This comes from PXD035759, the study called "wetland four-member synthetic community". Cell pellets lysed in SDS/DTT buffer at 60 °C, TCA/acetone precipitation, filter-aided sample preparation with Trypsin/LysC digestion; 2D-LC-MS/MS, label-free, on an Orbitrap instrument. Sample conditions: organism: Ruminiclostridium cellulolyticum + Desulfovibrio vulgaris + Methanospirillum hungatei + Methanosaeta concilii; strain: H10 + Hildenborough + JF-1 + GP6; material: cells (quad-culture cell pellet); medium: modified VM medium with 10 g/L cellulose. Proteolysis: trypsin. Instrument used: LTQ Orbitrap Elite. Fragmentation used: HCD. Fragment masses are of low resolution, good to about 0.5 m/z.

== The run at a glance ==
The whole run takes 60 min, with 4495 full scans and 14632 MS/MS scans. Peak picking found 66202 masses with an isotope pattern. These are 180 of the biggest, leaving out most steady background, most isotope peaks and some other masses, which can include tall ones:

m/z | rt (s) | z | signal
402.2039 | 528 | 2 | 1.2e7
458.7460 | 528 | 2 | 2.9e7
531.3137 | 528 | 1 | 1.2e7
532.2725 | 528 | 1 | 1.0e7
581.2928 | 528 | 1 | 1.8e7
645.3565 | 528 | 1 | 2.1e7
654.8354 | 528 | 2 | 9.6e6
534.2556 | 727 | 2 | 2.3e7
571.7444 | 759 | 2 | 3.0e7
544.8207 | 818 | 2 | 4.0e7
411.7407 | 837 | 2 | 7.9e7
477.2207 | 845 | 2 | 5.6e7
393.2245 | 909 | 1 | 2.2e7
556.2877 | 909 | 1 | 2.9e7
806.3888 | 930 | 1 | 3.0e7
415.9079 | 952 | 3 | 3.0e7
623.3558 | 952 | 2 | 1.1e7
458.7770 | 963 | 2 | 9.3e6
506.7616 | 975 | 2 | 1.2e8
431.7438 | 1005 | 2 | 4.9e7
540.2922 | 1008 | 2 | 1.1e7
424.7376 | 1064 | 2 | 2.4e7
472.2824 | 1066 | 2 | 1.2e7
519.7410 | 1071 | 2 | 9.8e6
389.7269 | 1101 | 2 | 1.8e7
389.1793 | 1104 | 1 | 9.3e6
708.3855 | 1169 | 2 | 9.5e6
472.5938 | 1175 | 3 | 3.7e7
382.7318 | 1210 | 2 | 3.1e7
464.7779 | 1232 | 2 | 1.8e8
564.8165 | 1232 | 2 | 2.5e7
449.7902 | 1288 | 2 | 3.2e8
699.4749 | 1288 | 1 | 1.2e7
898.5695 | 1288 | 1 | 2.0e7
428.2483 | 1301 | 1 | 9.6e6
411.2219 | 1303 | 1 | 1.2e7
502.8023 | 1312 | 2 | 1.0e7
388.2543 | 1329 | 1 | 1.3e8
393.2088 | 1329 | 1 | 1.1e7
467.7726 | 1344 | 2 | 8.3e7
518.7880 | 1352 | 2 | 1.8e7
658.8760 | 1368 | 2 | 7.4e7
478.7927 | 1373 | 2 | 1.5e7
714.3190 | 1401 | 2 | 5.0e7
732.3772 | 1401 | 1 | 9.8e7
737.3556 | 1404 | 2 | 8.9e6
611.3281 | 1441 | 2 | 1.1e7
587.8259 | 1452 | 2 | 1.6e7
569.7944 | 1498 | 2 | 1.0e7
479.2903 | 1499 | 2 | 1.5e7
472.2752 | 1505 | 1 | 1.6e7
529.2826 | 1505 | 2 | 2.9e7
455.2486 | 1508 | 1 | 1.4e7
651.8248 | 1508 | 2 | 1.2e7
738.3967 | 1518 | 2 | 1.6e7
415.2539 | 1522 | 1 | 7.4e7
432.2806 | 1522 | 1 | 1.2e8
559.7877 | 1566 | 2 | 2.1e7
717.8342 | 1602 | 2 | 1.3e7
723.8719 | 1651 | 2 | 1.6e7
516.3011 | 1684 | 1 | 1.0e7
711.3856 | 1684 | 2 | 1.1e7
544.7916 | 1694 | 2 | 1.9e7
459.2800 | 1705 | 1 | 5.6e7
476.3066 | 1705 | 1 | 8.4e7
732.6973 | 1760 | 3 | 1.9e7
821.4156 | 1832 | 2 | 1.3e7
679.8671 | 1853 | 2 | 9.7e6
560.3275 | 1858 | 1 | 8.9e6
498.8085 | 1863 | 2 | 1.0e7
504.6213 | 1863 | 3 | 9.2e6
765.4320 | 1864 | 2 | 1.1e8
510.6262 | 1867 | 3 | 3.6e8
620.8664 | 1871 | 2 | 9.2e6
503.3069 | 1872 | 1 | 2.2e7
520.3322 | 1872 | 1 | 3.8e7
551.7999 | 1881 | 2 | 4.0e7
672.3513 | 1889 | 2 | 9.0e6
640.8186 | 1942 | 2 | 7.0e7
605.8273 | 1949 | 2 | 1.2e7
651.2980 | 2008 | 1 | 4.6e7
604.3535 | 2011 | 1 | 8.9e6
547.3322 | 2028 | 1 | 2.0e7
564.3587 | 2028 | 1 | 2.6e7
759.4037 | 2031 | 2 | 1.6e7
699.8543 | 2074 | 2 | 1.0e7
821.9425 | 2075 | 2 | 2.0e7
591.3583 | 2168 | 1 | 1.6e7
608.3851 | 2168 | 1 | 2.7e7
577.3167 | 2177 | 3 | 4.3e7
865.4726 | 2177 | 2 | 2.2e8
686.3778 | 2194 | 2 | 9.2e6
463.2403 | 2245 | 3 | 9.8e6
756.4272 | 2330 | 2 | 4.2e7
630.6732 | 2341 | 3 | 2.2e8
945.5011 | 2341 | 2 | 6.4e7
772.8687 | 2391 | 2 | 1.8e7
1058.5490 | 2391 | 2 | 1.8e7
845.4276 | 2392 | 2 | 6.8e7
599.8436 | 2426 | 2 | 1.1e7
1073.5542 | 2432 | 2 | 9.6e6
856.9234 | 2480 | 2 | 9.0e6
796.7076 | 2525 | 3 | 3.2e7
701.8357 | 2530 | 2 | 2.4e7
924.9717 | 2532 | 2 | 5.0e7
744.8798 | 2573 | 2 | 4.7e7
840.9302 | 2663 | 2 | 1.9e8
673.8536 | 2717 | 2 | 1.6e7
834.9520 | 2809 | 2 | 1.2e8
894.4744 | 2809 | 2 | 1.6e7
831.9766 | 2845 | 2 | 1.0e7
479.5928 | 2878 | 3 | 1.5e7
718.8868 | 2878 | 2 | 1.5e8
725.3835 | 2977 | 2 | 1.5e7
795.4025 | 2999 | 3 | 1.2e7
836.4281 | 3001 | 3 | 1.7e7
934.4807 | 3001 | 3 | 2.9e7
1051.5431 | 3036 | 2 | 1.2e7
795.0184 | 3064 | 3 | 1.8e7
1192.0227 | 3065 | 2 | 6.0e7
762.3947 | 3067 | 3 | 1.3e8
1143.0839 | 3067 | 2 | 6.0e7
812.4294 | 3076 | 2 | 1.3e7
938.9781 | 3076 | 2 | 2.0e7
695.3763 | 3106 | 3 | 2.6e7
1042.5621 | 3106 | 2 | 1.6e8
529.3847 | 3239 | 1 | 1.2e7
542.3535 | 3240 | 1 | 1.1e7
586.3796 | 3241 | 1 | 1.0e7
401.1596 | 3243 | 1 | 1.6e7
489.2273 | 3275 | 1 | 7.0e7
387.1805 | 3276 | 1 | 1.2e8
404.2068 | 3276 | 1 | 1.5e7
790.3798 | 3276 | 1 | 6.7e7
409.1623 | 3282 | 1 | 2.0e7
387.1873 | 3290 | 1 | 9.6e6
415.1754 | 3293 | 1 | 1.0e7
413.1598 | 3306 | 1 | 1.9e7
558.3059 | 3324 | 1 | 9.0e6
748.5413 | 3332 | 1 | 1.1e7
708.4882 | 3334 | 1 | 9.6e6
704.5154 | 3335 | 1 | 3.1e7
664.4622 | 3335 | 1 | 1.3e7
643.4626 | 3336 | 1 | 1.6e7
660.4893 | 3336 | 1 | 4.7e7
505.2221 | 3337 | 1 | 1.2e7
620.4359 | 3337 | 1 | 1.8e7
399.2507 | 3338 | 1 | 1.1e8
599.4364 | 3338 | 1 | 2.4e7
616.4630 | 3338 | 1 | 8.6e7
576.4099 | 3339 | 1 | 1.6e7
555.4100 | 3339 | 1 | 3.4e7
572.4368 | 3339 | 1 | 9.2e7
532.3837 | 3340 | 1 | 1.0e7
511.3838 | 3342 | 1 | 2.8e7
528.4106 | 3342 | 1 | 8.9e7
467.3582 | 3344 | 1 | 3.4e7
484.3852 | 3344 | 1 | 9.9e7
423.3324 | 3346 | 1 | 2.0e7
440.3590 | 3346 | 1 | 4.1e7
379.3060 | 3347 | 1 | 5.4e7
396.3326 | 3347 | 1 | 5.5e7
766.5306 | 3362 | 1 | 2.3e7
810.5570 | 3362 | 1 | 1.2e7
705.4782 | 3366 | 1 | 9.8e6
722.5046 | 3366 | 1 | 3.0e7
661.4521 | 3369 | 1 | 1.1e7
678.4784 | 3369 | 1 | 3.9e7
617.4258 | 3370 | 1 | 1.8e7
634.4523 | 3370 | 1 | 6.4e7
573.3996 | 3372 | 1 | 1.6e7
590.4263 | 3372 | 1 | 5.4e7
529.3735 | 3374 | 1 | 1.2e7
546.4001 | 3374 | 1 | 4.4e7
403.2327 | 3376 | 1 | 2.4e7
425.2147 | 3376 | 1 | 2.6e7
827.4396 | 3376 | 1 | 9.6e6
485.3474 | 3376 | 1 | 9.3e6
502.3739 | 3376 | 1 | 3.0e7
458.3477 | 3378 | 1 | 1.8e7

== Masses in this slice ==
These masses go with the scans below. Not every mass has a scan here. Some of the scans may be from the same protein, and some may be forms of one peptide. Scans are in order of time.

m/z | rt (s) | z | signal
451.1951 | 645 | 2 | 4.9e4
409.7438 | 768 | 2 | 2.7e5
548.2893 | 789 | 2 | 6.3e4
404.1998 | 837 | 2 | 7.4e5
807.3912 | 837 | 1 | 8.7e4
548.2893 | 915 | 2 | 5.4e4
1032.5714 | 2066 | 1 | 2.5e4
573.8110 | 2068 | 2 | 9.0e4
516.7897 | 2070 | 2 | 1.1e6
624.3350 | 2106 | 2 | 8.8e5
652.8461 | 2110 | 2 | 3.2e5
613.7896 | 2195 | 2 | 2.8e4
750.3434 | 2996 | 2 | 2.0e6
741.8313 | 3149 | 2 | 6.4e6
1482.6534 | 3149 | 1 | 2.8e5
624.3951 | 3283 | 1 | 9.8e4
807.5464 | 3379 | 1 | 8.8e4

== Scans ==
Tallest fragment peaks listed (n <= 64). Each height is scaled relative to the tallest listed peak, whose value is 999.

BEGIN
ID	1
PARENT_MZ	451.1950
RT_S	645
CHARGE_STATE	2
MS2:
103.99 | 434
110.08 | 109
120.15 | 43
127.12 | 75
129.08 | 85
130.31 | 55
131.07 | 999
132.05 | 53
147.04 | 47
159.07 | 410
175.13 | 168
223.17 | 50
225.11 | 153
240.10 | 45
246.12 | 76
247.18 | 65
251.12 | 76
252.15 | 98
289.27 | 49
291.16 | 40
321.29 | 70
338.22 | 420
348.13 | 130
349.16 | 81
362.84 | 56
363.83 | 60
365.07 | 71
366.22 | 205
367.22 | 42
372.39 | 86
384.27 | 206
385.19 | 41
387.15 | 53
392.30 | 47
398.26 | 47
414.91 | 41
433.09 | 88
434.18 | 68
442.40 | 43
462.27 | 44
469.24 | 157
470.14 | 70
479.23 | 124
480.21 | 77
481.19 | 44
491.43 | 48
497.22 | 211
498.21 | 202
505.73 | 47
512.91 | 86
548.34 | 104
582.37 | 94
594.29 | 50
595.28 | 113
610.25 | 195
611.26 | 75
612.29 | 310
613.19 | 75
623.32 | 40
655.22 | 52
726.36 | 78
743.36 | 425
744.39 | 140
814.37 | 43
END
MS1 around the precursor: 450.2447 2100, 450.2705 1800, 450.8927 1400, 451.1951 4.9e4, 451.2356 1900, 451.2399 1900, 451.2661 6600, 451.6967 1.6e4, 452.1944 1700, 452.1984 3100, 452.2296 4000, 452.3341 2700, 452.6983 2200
ID: unassigned

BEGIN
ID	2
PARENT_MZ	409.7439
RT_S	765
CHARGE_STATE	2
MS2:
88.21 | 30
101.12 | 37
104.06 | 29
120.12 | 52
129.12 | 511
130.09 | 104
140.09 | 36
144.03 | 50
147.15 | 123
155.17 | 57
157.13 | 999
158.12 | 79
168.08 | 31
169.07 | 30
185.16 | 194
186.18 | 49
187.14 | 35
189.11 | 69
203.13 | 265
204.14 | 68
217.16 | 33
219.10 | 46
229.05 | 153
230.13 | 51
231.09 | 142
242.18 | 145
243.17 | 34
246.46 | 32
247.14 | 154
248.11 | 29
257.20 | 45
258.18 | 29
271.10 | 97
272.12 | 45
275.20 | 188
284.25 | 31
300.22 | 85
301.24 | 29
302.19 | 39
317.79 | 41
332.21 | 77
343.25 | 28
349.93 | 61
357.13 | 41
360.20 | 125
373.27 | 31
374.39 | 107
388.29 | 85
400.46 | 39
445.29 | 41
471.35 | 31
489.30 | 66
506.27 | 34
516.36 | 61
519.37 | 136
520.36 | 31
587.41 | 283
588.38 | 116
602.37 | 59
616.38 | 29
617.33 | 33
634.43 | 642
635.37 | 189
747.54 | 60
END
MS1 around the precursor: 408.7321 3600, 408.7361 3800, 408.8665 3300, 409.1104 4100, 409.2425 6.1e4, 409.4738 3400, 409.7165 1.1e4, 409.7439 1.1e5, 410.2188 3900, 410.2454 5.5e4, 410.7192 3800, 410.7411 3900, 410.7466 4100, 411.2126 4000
ID: AIDMLKK
Confidence: confident, 99%
Protein: Membrane trafficking protein (Ccel_0358, B8I5S6)
Fragment annotation: 104.06 [Imm-M], 129.12 [y1-H2O], 147.15 [y1], 157.13 [a2], 185.16 [b2], 257.20 [y2-H2O], 275.20 [y2], 300.22 [b3], 374.39 [y6++], 388.29 [y3], 516.36 [a5], 519.37 [y4], 520.36 [y4 isotope], 616.38 [y5-H2O], 617.33 [y5-NH3], 634.43 [y5], 635.37 [y5 isotope], 747.54 [y6]

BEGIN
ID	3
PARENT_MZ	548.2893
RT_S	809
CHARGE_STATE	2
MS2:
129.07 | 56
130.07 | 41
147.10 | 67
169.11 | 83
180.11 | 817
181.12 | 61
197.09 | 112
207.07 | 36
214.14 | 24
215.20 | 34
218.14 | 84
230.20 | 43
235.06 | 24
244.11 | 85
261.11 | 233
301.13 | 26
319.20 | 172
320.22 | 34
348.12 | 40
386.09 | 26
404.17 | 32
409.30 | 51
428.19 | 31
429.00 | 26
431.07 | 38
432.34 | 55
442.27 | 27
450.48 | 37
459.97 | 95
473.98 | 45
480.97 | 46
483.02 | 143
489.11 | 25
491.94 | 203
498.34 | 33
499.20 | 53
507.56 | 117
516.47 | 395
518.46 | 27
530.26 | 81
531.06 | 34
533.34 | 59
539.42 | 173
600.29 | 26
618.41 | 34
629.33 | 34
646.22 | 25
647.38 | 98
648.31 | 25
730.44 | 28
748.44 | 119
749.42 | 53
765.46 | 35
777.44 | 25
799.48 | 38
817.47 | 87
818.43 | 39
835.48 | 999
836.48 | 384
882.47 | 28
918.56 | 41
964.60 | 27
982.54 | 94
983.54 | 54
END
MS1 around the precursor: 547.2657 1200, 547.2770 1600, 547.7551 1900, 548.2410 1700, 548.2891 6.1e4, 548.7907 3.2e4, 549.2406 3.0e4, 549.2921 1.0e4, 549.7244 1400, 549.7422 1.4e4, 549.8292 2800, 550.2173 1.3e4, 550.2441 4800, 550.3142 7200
ID: LM[Oxidation]STNTITAK
Confidence: confident, 99%
Protein: Uncharacterized protein (Ccel_0835, B8I8H9)
Fragment annotation: 129.07 [y1-H2O], 147.10 [y1], 218.14 [y2], 244.11 [b2-NH3], 261.11 [b2], 301.13 [y3-H2O], 319.20 [y3], 348.12 [b3], 432.34 [y4], 491.94 [y9++], 533.34 [y5], 539.42 [prec-H2O++], 629.33 [y6-H2O], 646.22 [b6-H2O], 647.38 [y6], 648.31 [y6 isotope], 730.44 [y7-H2O], 748.44 [y7], 777.44 [b7], 817.47 [y8-H2O], 835.48 [y8], 836.48 [y8 isotope], 982.54 [y9], 983.54 [y9 isotope]

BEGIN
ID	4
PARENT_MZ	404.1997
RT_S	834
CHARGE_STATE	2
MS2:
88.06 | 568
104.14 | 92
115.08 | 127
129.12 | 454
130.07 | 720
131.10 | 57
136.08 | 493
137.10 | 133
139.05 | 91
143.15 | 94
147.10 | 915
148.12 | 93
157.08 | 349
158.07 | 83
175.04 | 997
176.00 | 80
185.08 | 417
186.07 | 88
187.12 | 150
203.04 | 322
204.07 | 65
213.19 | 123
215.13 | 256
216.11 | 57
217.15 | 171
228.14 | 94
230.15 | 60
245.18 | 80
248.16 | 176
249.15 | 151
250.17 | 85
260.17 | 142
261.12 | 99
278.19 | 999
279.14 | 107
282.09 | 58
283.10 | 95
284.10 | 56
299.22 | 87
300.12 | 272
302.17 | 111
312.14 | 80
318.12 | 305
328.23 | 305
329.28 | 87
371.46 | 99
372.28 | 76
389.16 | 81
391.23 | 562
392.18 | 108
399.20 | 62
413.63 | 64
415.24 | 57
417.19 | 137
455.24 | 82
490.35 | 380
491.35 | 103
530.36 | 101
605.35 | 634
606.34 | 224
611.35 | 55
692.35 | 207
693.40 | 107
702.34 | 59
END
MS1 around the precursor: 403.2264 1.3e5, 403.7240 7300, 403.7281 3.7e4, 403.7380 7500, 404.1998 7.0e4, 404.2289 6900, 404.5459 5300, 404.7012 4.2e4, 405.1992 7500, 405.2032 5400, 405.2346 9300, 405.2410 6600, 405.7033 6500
ID: DSDVIMK
Confidence: confident, 99%
Protein: Membrane trafficking protein (Ccel_0358, B8I5S6)
Fragment annotation: 88.06 [a1], 104.14 [Imm-M], 129.12 [y1-H2O], 147.10 [y1], 175.04 [a2], 185.08 [b2-H2O], 203.04 [b2], 260.17 [y2-H2O], 278.19 [y2], 300.12 [b3-H2O], 318.12 [b3], 389.16 [a4], 391.23 [y3], 392.18 [y3 isotope], 399.20 [b4-H2O], 417.19 [b4], 490.35 [y4], 491.35 [y4 isotope], 530.36 [b5], 605.35 [y5], 606.34 [y5 isotope], 692.35 [y6], 693.40 [y6 isotope]

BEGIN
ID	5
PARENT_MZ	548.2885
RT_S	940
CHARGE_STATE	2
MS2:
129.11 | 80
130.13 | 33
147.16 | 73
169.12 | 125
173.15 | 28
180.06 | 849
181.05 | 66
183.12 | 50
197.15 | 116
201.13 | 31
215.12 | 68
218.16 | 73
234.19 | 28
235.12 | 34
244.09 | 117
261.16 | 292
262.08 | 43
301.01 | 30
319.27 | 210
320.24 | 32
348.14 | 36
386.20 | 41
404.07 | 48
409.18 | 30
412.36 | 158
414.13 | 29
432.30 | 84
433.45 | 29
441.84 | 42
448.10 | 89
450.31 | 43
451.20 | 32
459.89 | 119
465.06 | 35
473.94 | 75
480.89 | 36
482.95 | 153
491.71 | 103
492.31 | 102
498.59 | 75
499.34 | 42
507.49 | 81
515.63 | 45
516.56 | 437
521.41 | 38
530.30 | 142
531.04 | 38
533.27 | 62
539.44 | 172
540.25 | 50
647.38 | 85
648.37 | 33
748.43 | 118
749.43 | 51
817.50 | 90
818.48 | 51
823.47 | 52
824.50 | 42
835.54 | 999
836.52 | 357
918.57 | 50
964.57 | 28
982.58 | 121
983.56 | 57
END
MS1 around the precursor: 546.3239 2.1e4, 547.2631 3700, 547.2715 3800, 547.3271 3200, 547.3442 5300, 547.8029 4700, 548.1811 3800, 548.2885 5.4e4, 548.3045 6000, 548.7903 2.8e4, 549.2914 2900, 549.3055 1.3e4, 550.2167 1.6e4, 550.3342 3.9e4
The same precursor as scan 3, but 2 min later. The peaks in common include scan 3's y3, y4, y5, y6, y7, y8, y9 and y9++.
ID: LM[Oxidation]STNTITAK
Confidence: confident, 99%
Protein: Uncharacterized protein (Ccel_0835, B8I8H9)
Fragment annotation: 129.11 [y1-H2O], 147.16 [y1], 201.13 [y2-NH3], 218.16 [y2], 244.09 [b2-NH3], 261.16 [b2], 319.27 [y3], 348.14 [b3], 432.30 [y4], 433.45 [y4 isotope], 482.95 [y9-H2O++], 491.71 [y9++], 533.27 [y5], 539.44 [prec-H2O++], 647.38 [y6], 648.37 [y6 isotope], 748.43 [y7], 817.50 [y8-H2O], 835.54 [y8], 836.52 [y8 isotope], 964.57 [y9-H2O], 982.58 [y9], 983.56 [y9 isotope]

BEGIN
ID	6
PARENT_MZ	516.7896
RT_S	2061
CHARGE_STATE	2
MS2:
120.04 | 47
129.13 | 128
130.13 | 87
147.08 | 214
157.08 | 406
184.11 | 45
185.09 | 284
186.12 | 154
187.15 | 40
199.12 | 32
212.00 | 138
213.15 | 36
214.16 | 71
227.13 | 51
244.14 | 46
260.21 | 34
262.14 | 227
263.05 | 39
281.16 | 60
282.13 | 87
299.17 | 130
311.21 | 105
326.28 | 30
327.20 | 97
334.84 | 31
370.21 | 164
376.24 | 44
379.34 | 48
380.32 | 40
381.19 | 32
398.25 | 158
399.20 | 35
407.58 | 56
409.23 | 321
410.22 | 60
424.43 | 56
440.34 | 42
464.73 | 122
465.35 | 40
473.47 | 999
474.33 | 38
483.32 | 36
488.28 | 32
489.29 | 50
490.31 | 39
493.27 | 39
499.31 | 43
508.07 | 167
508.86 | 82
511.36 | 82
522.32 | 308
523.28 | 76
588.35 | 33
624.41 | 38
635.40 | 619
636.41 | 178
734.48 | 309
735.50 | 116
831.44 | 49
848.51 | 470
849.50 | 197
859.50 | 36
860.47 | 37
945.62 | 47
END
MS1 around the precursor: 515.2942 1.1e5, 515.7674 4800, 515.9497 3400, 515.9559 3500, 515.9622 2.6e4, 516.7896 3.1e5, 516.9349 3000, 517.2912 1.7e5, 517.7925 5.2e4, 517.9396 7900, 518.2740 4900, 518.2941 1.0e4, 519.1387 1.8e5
ID: SPNVLLFDK
Confidence: confident, 99%
Protein: Uncharacterized protein (Ccel_0835, B8I8H9)
Fragment annotation: 120.04 [Imm-F], 129.13 [y1-H2O], 147.08 [y1], 157.08 [a2], 185.09 [b2], 244.14 [y2-H2O], 262.14 [y2], 281.16 [b3-H2O], 282.13 [b3-NH3], 299.17 [b3], 370.21 [a4], 398.25 [b4], 399.20 [b4 isotope], 409.23 [y3], 410.22 [y3 isotope], 473.47 [y8++], 483.32 [a5], 493.27 [b5-H2O], 508.07 [prec-H2O++], 511.36 [b5], 522.32 [y4], 523.28 [y4 isotope], 624.41 [b6], 635.40 [y5], 636.41 [y5 isotope], 734.48 [y6], 735.50 [y6 isotope], 831.44 [y7-NH3], 848.51 [y7], 849.50 [y7 isotope], 945.62 [y8]

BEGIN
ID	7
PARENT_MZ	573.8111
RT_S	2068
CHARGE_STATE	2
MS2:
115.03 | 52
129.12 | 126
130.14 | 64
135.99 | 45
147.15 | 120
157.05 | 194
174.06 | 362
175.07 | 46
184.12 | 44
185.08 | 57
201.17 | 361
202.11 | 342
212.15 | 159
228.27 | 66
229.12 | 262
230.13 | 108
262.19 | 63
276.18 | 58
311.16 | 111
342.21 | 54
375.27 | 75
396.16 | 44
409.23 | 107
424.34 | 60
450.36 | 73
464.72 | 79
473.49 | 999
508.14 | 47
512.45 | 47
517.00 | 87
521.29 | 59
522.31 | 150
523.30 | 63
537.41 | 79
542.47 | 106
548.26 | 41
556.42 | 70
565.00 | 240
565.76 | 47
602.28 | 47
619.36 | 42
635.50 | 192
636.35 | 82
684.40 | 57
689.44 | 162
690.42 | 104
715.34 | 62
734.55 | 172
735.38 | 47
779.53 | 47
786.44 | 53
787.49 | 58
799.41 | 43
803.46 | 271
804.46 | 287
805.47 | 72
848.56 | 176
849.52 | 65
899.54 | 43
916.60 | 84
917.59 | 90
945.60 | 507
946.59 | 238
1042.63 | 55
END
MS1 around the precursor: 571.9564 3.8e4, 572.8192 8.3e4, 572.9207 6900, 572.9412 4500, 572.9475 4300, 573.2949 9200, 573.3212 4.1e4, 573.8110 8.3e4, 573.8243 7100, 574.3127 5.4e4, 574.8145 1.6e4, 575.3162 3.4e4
Relative to scan 6, the neutral mass is about 114.04 Da heavier. The two peak together, so the shorter may have broken off the longer in the ion source. Recurring here: that scan's y2, y3, y4, y5, y6, y7, y8 and y8++.
ID: NSPNVLLFDK
Confidence: confident, 99%
Protein: Uncharacterized protein (Ccel_0835, B8I8H9)
Fragment annotation: 129.12 [y1-H2O], 147.15 [y1], 174.06 [a2], 184.12 [b2-H2O], 185.08 [b2-NH3], 262.19 [y2], 396.16 [b4-NH3], 409.23 [y3], 473.49 [y8++], 517.00 [y9++], 522.31 [y4], 523.30 [y4 isotope], 565.00 [prec-H2O++], 635.50 [y5], 636.35 [y5 isotope], 734.55 [y6], 735.38 [y6 isotope], 848.56 [y7], 849.52 [y7 isotope], 945.60 [y8], 946.59 [y8 isotope]

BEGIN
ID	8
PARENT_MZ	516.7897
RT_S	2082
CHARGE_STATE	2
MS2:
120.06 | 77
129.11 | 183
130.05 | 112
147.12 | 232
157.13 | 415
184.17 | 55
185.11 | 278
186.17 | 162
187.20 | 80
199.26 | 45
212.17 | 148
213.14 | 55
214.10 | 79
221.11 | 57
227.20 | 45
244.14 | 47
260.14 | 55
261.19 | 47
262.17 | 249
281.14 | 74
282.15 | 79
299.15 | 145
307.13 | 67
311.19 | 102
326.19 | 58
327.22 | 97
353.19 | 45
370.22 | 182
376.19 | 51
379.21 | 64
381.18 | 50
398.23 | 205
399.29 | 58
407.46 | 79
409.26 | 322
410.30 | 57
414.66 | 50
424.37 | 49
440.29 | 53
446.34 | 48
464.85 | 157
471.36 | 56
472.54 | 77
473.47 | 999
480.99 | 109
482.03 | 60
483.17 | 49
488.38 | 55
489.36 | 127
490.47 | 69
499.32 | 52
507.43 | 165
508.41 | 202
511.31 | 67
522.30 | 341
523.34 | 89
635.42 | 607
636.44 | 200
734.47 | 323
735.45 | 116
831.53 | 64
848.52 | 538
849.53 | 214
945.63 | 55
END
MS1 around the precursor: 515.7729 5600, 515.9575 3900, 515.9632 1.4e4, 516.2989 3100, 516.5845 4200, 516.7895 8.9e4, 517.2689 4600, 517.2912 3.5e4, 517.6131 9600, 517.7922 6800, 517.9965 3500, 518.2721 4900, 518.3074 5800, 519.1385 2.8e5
Same precursor as scan 6 and at about the same time. Recurring here: that scan's y2, y3, y4, y5, y6, y7, y8 and y8++.
ID: SPNVLLFDK
Confidence: confident, 99%
Protein: Uncharacterized protein (Ccel_0835, B8I8H9)
Fragment annotation: 120.06 [Imm-F], 129.11 [y1-H2O], 147.12 [y1], 157.13 [a2], 185.11 [b2], 244.14 [y2-H2O], 262.17 [y2], 281.14 [b3-H2O], 282.15 [b3-NH3], 299.15 [b3], 370.22 [a4], 381.18 [b4-NH3], 398.23 [b4], 399.29 [b4 isotope], 409.26 [y3], 410.30 [y3 isotope], 473.47 [y8++], 511.31 [b5], 522.30 [y4], 523.34 [y4 isotope], 635.42 [y5], 636.44 [y5 isotope], 734.47 [y6], 735.45 [y6 isotope], 831.53 [y7-NH3], 848.52 [y7], 849.53 [y7 isotope], 945.63 [y8]

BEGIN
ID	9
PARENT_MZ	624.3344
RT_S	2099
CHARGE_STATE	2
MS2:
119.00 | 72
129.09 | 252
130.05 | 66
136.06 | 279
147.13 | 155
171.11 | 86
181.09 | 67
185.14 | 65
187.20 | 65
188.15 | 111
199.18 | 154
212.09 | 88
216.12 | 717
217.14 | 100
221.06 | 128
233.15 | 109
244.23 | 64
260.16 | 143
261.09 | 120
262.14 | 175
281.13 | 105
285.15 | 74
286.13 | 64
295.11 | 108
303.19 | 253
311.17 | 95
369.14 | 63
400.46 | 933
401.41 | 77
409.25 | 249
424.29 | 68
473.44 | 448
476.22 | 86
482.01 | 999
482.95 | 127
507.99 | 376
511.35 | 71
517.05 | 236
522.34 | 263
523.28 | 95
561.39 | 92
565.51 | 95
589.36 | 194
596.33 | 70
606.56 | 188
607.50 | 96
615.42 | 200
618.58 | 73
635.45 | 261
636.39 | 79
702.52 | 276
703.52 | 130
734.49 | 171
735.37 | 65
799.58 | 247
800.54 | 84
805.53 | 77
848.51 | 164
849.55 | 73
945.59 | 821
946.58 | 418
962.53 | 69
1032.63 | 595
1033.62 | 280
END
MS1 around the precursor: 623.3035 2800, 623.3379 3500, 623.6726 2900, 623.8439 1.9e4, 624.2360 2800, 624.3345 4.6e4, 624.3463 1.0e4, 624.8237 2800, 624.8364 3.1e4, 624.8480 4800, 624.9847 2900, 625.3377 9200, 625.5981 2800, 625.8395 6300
Relative to scan 7, the neutral mass is about 101.05 Da heavier. The peaks in common include scan 7's y3, y4, y5, y6, y7, y8, y8++ and y9++.
ID: TNSPNVLLFDK
Confidence: confident, 99%
Protein: Uncharacterized protein (Ccel_0835, B8I8H9)
Fragment annotation: 129.09 [y1-H2O], 147.13 [y1], 188.15 [a2], 199.18 [b2-NH3], 216.12 [b2], 244.23 [y2-H2O], 262.14 [y2], 285.15 [b3-H2O], 303.19 [b3], 409.25 [y3], 473.44 [y8++], 507.99 [y9-H2O++], 517.05 [y9++], 522.34 [y4], 523.28 [y4 isotope], 596.33 [b6-NH3], 615.42 [prec-H2O++], 635.45 [y5], 636.39 [y5 isotope], 734.49 [y6], 735.37 [y6 isotope], 848.51 [y7], 849.55 [y7 isotope], 945.59 [y8], 946.58 [y8 isotope], 1032.63 [y9], 1033.62 [y9 isotope]

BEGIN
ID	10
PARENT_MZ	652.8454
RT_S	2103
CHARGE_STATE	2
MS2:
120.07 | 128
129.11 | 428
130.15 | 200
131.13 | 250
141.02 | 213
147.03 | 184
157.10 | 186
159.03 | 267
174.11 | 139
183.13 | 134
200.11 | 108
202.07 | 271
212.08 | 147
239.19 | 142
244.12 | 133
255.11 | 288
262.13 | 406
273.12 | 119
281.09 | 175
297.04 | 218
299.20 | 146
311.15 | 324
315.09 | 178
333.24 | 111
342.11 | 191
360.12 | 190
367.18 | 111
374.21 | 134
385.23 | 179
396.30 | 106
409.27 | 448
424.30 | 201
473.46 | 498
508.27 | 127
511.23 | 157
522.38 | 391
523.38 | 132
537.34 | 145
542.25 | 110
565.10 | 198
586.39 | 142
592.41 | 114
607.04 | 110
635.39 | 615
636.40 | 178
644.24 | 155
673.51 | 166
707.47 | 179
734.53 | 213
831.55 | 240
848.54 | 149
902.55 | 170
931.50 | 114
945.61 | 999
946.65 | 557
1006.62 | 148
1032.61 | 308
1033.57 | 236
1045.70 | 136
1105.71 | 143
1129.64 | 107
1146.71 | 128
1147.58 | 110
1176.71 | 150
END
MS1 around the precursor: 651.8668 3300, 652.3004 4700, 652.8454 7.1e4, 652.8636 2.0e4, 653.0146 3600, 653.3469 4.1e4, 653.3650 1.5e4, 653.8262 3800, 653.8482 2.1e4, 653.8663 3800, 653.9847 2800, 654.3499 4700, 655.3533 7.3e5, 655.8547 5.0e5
Against scan 9, this peptide measures about 57.02 Da heavier. The peaks in common include that scan's y3, y4, y5, y6, y7, y8, y8++ and y9. Moved by the same mass: scan 9's b2 to 273.12 (b3 here), b3 to 360.12 (b4 here).
ID: GTNSPNVLLFDK
Confidence: confident, 99%
Protein: Uncharacterized protein (Ccel_0835, B8I8H9)
Fragment annotation: 120.07 [Imm-F], 129.11 [y1-H2O], 131.13 [a2], 141.02 [b2-H2O], 147.03 [y1], 159.03 [b2], 244.12 [y2-H2O], 255.11 [b3-H2O], 262.13 [y2], 273.12 [b3], 342.11 [b4-H2O], 360.12 [b4], 409.27 [y3], 473.46 [y8++], 522.38 [y4], 523.38 [y4 isotope], 635.39 [y5], 636.40 [y5 isotope], 734.53 [y6], 848.54 [y7], 945.61 [y8], 946.65 [y8 isotope], 1032.61 [y9], 1033.57 [y9 isotope], 1129.64 [y10-NH3], 1146.71 [y10], 1147.58 [y10 isotope]

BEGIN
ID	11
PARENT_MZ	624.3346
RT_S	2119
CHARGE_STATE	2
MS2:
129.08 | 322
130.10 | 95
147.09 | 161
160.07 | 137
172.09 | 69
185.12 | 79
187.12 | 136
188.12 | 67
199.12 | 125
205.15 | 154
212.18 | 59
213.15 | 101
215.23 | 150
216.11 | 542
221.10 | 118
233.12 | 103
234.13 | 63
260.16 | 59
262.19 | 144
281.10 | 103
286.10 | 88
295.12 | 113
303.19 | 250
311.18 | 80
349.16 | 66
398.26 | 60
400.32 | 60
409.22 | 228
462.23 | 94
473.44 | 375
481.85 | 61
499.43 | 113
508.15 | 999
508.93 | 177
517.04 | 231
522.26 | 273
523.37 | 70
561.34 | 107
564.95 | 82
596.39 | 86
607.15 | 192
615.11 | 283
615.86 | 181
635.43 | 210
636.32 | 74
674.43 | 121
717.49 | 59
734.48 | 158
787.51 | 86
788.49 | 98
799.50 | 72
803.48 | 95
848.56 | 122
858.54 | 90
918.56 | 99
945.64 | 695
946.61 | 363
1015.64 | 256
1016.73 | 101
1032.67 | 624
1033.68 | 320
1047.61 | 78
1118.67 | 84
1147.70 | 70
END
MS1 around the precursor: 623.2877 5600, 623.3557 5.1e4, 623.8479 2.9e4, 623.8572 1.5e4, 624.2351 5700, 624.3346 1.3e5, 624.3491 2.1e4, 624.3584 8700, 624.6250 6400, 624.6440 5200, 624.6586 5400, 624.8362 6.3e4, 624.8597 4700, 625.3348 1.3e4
The same precursor as scan 9 and at about the same time. Shared peaks include that scan's y4, y5, y6, y7, y8, y8++, y9 and y9++.
ID: TNSPNVLLFDK
Confidence: confident, 99%
Protein: Uncharacterized protein (Ccel_0835, B8I8H9)
Fragment annotation: 129.08 [y1-H2O], 147.09 [y1], 199.12 [b2-NH3], 216.11 [b2], 262.19 [y2], 286.10 [b3-NH3], 303.19 [b3], 400.32 [b4], 409.22 [y3], 473.44 [y8++], 517.04 [y9++], 522.26 [y4], 523.37 [y4 isotope], 596.39 [b6-NH3], 635.43 [y5], 636.32 [y5 isotope], 717.49 [y6-NH3], 734.48 [y6], 848.56 [y7], 945.64 [y8], 946.61 [y8 isotope], 1032.67 [y9], 1033.68 [y9 isotope]

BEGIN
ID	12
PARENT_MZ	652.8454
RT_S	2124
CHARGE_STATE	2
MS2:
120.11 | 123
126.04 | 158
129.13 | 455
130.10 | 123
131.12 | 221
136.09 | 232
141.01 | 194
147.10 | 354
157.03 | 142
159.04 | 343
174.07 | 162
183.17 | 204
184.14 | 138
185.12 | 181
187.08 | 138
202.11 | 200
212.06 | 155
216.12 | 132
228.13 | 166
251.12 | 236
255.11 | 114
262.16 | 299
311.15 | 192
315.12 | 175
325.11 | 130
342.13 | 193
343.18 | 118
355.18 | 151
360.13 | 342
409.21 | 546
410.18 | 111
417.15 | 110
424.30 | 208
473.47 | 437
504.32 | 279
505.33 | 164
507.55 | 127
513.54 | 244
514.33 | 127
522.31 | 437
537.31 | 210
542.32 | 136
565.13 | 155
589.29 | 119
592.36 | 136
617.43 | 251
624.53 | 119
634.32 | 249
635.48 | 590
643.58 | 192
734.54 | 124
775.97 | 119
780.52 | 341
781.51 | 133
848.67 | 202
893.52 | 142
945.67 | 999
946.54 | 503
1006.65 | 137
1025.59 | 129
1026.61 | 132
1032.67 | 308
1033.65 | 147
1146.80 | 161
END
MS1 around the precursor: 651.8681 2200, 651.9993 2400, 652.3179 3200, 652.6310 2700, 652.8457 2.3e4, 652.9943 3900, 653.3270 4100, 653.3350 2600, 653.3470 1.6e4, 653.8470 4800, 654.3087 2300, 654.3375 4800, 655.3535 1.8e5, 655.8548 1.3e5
The same precursor as scan 10 and at about the same time. The peaks in common include that scan's y4, y5, y6, y7, y8, y8++, y9 and y10.
ID: GTNSPNVLLFDK
Confidence: confident, 99%
Protein: Uncharacterized protein (Ccel_0835, B8I8H9)
Fragment annotation: 120.11 [Imm-F], 129.13 [y1-H2O], 131.12 [a2], 141.01 [b2-H2O], 147.10 [y1], 159.04 [b2], 255.11 [b3-H2O], 262.16 [y2], 342.13 [b4-H2O], 360.13 [b4], 409.21 [y3], 410.18 [y3 isotope], 473.47 [y8++], 504.32 [y4-H2O], 522.31 [y4], 617.43 [y5-H2O], 624.53 [y11++], 635.48 [y5], 734.54 [y6], 848.67 [y7], 945.67 [y8], 946.54 [y8 isotope], 1025.59 [b10-H2O], 1026.61 [b10-NH3], 1032.67 [y9], 1033.65 [y9 isotope], 1146.80 [y10]

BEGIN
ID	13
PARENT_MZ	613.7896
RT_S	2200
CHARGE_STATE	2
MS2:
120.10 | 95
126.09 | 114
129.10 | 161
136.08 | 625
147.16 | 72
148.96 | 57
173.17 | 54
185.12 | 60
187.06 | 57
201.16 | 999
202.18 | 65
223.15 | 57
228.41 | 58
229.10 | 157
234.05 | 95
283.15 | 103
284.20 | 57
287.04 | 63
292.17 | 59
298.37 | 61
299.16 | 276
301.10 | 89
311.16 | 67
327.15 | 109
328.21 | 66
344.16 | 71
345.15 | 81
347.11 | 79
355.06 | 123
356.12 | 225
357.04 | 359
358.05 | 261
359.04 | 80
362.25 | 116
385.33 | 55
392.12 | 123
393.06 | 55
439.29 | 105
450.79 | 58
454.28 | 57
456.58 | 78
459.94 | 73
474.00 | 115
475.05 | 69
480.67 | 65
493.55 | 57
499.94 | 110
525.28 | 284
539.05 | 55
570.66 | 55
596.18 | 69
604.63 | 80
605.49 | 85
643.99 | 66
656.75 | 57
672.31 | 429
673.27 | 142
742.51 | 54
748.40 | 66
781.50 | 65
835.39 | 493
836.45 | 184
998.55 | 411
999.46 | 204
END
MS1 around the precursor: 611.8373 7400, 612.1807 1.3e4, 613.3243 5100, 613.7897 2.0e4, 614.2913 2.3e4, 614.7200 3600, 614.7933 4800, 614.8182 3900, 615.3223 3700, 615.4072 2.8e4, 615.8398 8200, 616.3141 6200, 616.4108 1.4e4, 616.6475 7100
ID: DIYYFYQSK
Confidence: confident, 99%
Protein: cellulase (Ccel_1239, B8I0M0)
Fragment annotation: 120.10 [Imm-F], 129.10 [y1-H2O], 136.08 [Imm-Y], 147.16 [y1], 201.16 [a2], 229.10 [b2], 234.05 [y2], 344.16 [y3-H2O], 345.15 [y3-NH3], 362.25 [y3], 392.12 [b3], 499.94 [y7++], 525.28 [y4], 604.63 [prec-H2O++], 672.31 [y5], 673.27 [y5 isotope], 835.39 [y6], 836.45 [y6 isotope], 998.55 [y7], 999.46 [y7 isotope]

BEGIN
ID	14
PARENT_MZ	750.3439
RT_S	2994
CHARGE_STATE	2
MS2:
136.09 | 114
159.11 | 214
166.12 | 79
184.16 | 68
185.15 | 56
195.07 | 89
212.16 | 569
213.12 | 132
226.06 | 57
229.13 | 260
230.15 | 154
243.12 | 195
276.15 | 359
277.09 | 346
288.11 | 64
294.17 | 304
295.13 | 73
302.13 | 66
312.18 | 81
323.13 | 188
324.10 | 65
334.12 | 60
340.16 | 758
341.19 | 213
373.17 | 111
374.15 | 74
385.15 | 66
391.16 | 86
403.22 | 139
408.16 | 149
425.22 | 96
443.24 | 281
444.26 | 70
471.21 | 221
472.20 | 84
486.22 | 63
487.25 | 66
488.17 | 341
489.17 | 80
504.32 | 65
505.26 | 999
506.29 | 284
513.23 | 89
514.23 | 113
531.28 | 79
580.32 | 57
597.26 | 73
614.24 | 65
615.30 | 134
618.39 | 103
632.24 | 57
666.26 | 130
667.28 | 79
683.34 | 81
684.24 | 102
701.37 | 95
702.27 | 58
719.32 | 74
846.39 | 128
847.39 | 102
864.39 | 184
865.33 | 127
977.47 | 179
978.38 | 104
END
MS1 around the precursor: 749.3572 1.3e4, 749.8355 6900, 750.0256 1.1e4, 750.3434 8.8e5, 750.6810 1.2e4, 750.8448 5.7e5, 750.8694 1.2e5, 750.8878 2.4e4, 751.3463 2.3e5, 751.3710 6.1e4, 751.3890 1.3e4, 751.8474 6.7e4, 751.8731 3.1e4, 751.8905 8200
ID: QTWDTSYIPNQF
Confidence: confident, 99%
Protein: Uncharacterized protein (Ccel_0835, B8I8H9)
Fragment annotation: 136.09 [Imm-Y], 159.11 [Imm-W], 166.12 [y1], 212.16 [b2-H2O], 276.15 [y2-H2O], 294.17 [y2], 391.16 [y3-NH3], 408.16 [y3], 487.25 [y4-H2O], 488.17 [y4-NH3], 489.17 [y4-NH3 isotope], 505.26 [y4], 506.29 [y4 isotope], 513.23 [b4-H2O], 514.23 [b4-NH3], 531.28 [b4], 614.24 [b5-H2O], 615.30 [b5-NH3], 618.39 [y5], 632.24 [b5], 701.37 [b6-H2O], 719.32 [b6], 864.39 [b7-H2O], 977.47 [b8-H2O], 978.38 [b8-H2O isotope]

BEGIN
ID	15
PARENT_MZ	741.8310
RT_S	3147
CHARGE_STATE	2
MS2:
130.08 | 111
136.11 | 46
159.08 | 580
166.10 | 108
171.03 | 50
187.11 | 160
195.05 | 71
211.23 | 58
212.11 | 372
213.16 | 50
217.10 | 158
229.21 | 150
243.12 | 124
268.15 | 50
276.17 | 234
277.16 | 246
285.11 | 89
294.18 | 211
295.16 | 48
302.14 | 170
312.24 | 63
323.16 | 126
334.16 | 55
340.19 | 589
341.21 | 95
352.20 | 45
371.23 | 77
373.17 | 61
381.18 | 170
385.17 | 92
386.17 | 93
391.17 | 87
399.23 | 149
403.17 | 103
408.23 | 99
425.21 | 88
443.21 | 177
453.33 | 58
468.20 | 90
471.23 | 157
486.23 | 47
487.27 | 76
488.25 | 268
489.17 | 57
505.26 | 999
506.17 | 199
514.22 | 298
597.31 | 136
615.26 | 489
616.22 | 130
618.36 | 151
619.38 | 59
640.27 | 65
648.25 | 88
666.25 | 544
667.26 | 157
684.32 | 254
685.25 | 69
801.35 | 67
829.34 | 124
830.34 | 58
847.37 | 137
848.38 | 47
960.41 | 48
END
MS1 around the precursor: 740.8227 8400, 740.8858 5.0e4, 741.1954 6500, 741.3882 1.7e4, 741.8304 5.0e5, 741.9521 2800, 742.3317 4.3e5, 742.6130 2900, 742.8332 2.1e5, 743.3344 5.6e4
Compared with scan 14, this peptide measures about 17.03 Da lighter. The peaks in common include scan 14's y1, y2, y3, y4 and y5. Moved by the same mass: scan 14's b4 to 514.22, b5 to 615.26.
ID: [Gln->pyro-Glu]-QTWDTSYIPNQF
Confidence: confident, 99%
Protein: Uncharacterized protein (Ccel_0835, B8I8H9)
Fragment annotation: 136.11 [Imm-Y], 159.08 [Imm-W], 166.10 [y1], 195.05 [b2-H2O], 213.16 [b2], 276.17 [y2-H2O], 277.16 [y2-NH3], 294.18 [y2], 371.23 [a3], 381.18 [b3-H2O], 391.17 [y3-NH3], 399.23 [b3], 408.23 [y3], 486.23 [a4], 487.27 [y4-H2O], 488.25 [y4-NH3], 489.17 [y4-NH3 isotope], 505.26 [y4], 506.17 [y4 isotope], 514.22 [b4], 597.31 [b5-H2O], 615.26 [b5], 616.22 [b5 isotope], 618.36 [y5], 619.38 [y5 isotope], 684.32 [b6-H2O], 847.37 [b7-H2O], 960.41 [b8-H2O]

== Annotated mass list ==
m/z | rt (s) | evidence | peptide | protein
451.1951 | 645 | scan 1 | not assigned | -
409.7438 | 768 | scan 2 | AIDMLKK | Membrane trafficking protein (B8I5S6)
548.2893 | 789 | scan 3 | LM[Oxidation]STNTITAK | Uncharacterized protein (B8I8H9)
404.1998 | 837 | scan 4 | DSDVIMK | Membrane trafficking protein (B8I5S6)
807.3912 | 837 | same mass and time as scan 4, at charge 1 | DSDVIMK | Membrane trafficking protein (B8I5S6)
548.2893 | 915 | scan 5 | LM[Oxidation]STNTITAK | Uncharacterized protein (B8I8H9)
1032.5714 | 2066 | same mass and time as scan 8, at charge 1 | SPNVLLFDK | Uncharacterized protein (B8I8H9)
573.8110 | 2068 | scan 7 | NSPNVLLFDK | Uncharacterized protein (B8I8H9)
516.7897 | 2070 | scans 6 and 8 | SPNVLLFDK | Uncharacterized protein (B8I8H9)
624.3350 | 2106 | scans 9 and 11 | TNSPNVLLFDK | Uncharacterized protein (B8I8H9)
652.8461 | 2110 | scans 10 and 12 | GTNSPNVLLFDK | Uncharacterized protein (B8I8H9)
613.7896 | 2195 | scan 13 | DIYYFYQSK | cellulase (B8I0M0)
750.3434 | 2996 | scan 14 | QTWDTSYIPNQF | Uncharacterized protein (B8I8H9)
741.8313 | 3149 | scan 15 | [Gln->pyro-Glu]-QTWDTSYIPNQF | Uncharacterized protein (B8I8H9)
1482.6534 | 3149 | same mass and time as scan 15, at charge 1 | [Gln->pyro-Glu]-QTWDTSYIPNQF | Uncharacterized protein (B8I8H9)
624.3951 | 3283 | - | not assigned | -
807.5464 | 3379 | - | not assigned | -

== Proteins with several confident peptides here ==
- Scans 2 and 4: 2 peptides of Membrane trafficking protein (Ccel_0358, B8I5S6). These scans cover residues 25-31 and 90-96 of its 104 residues.
- Scans 3, 5, 6, 7, 8, 9, 10, 11, 12, 14 and 15: 6 peptides of Uncharacterized protein (Ccel_0835, B8I8H9). These scans cover residues 175-186 and 236-257 of its 257 residues.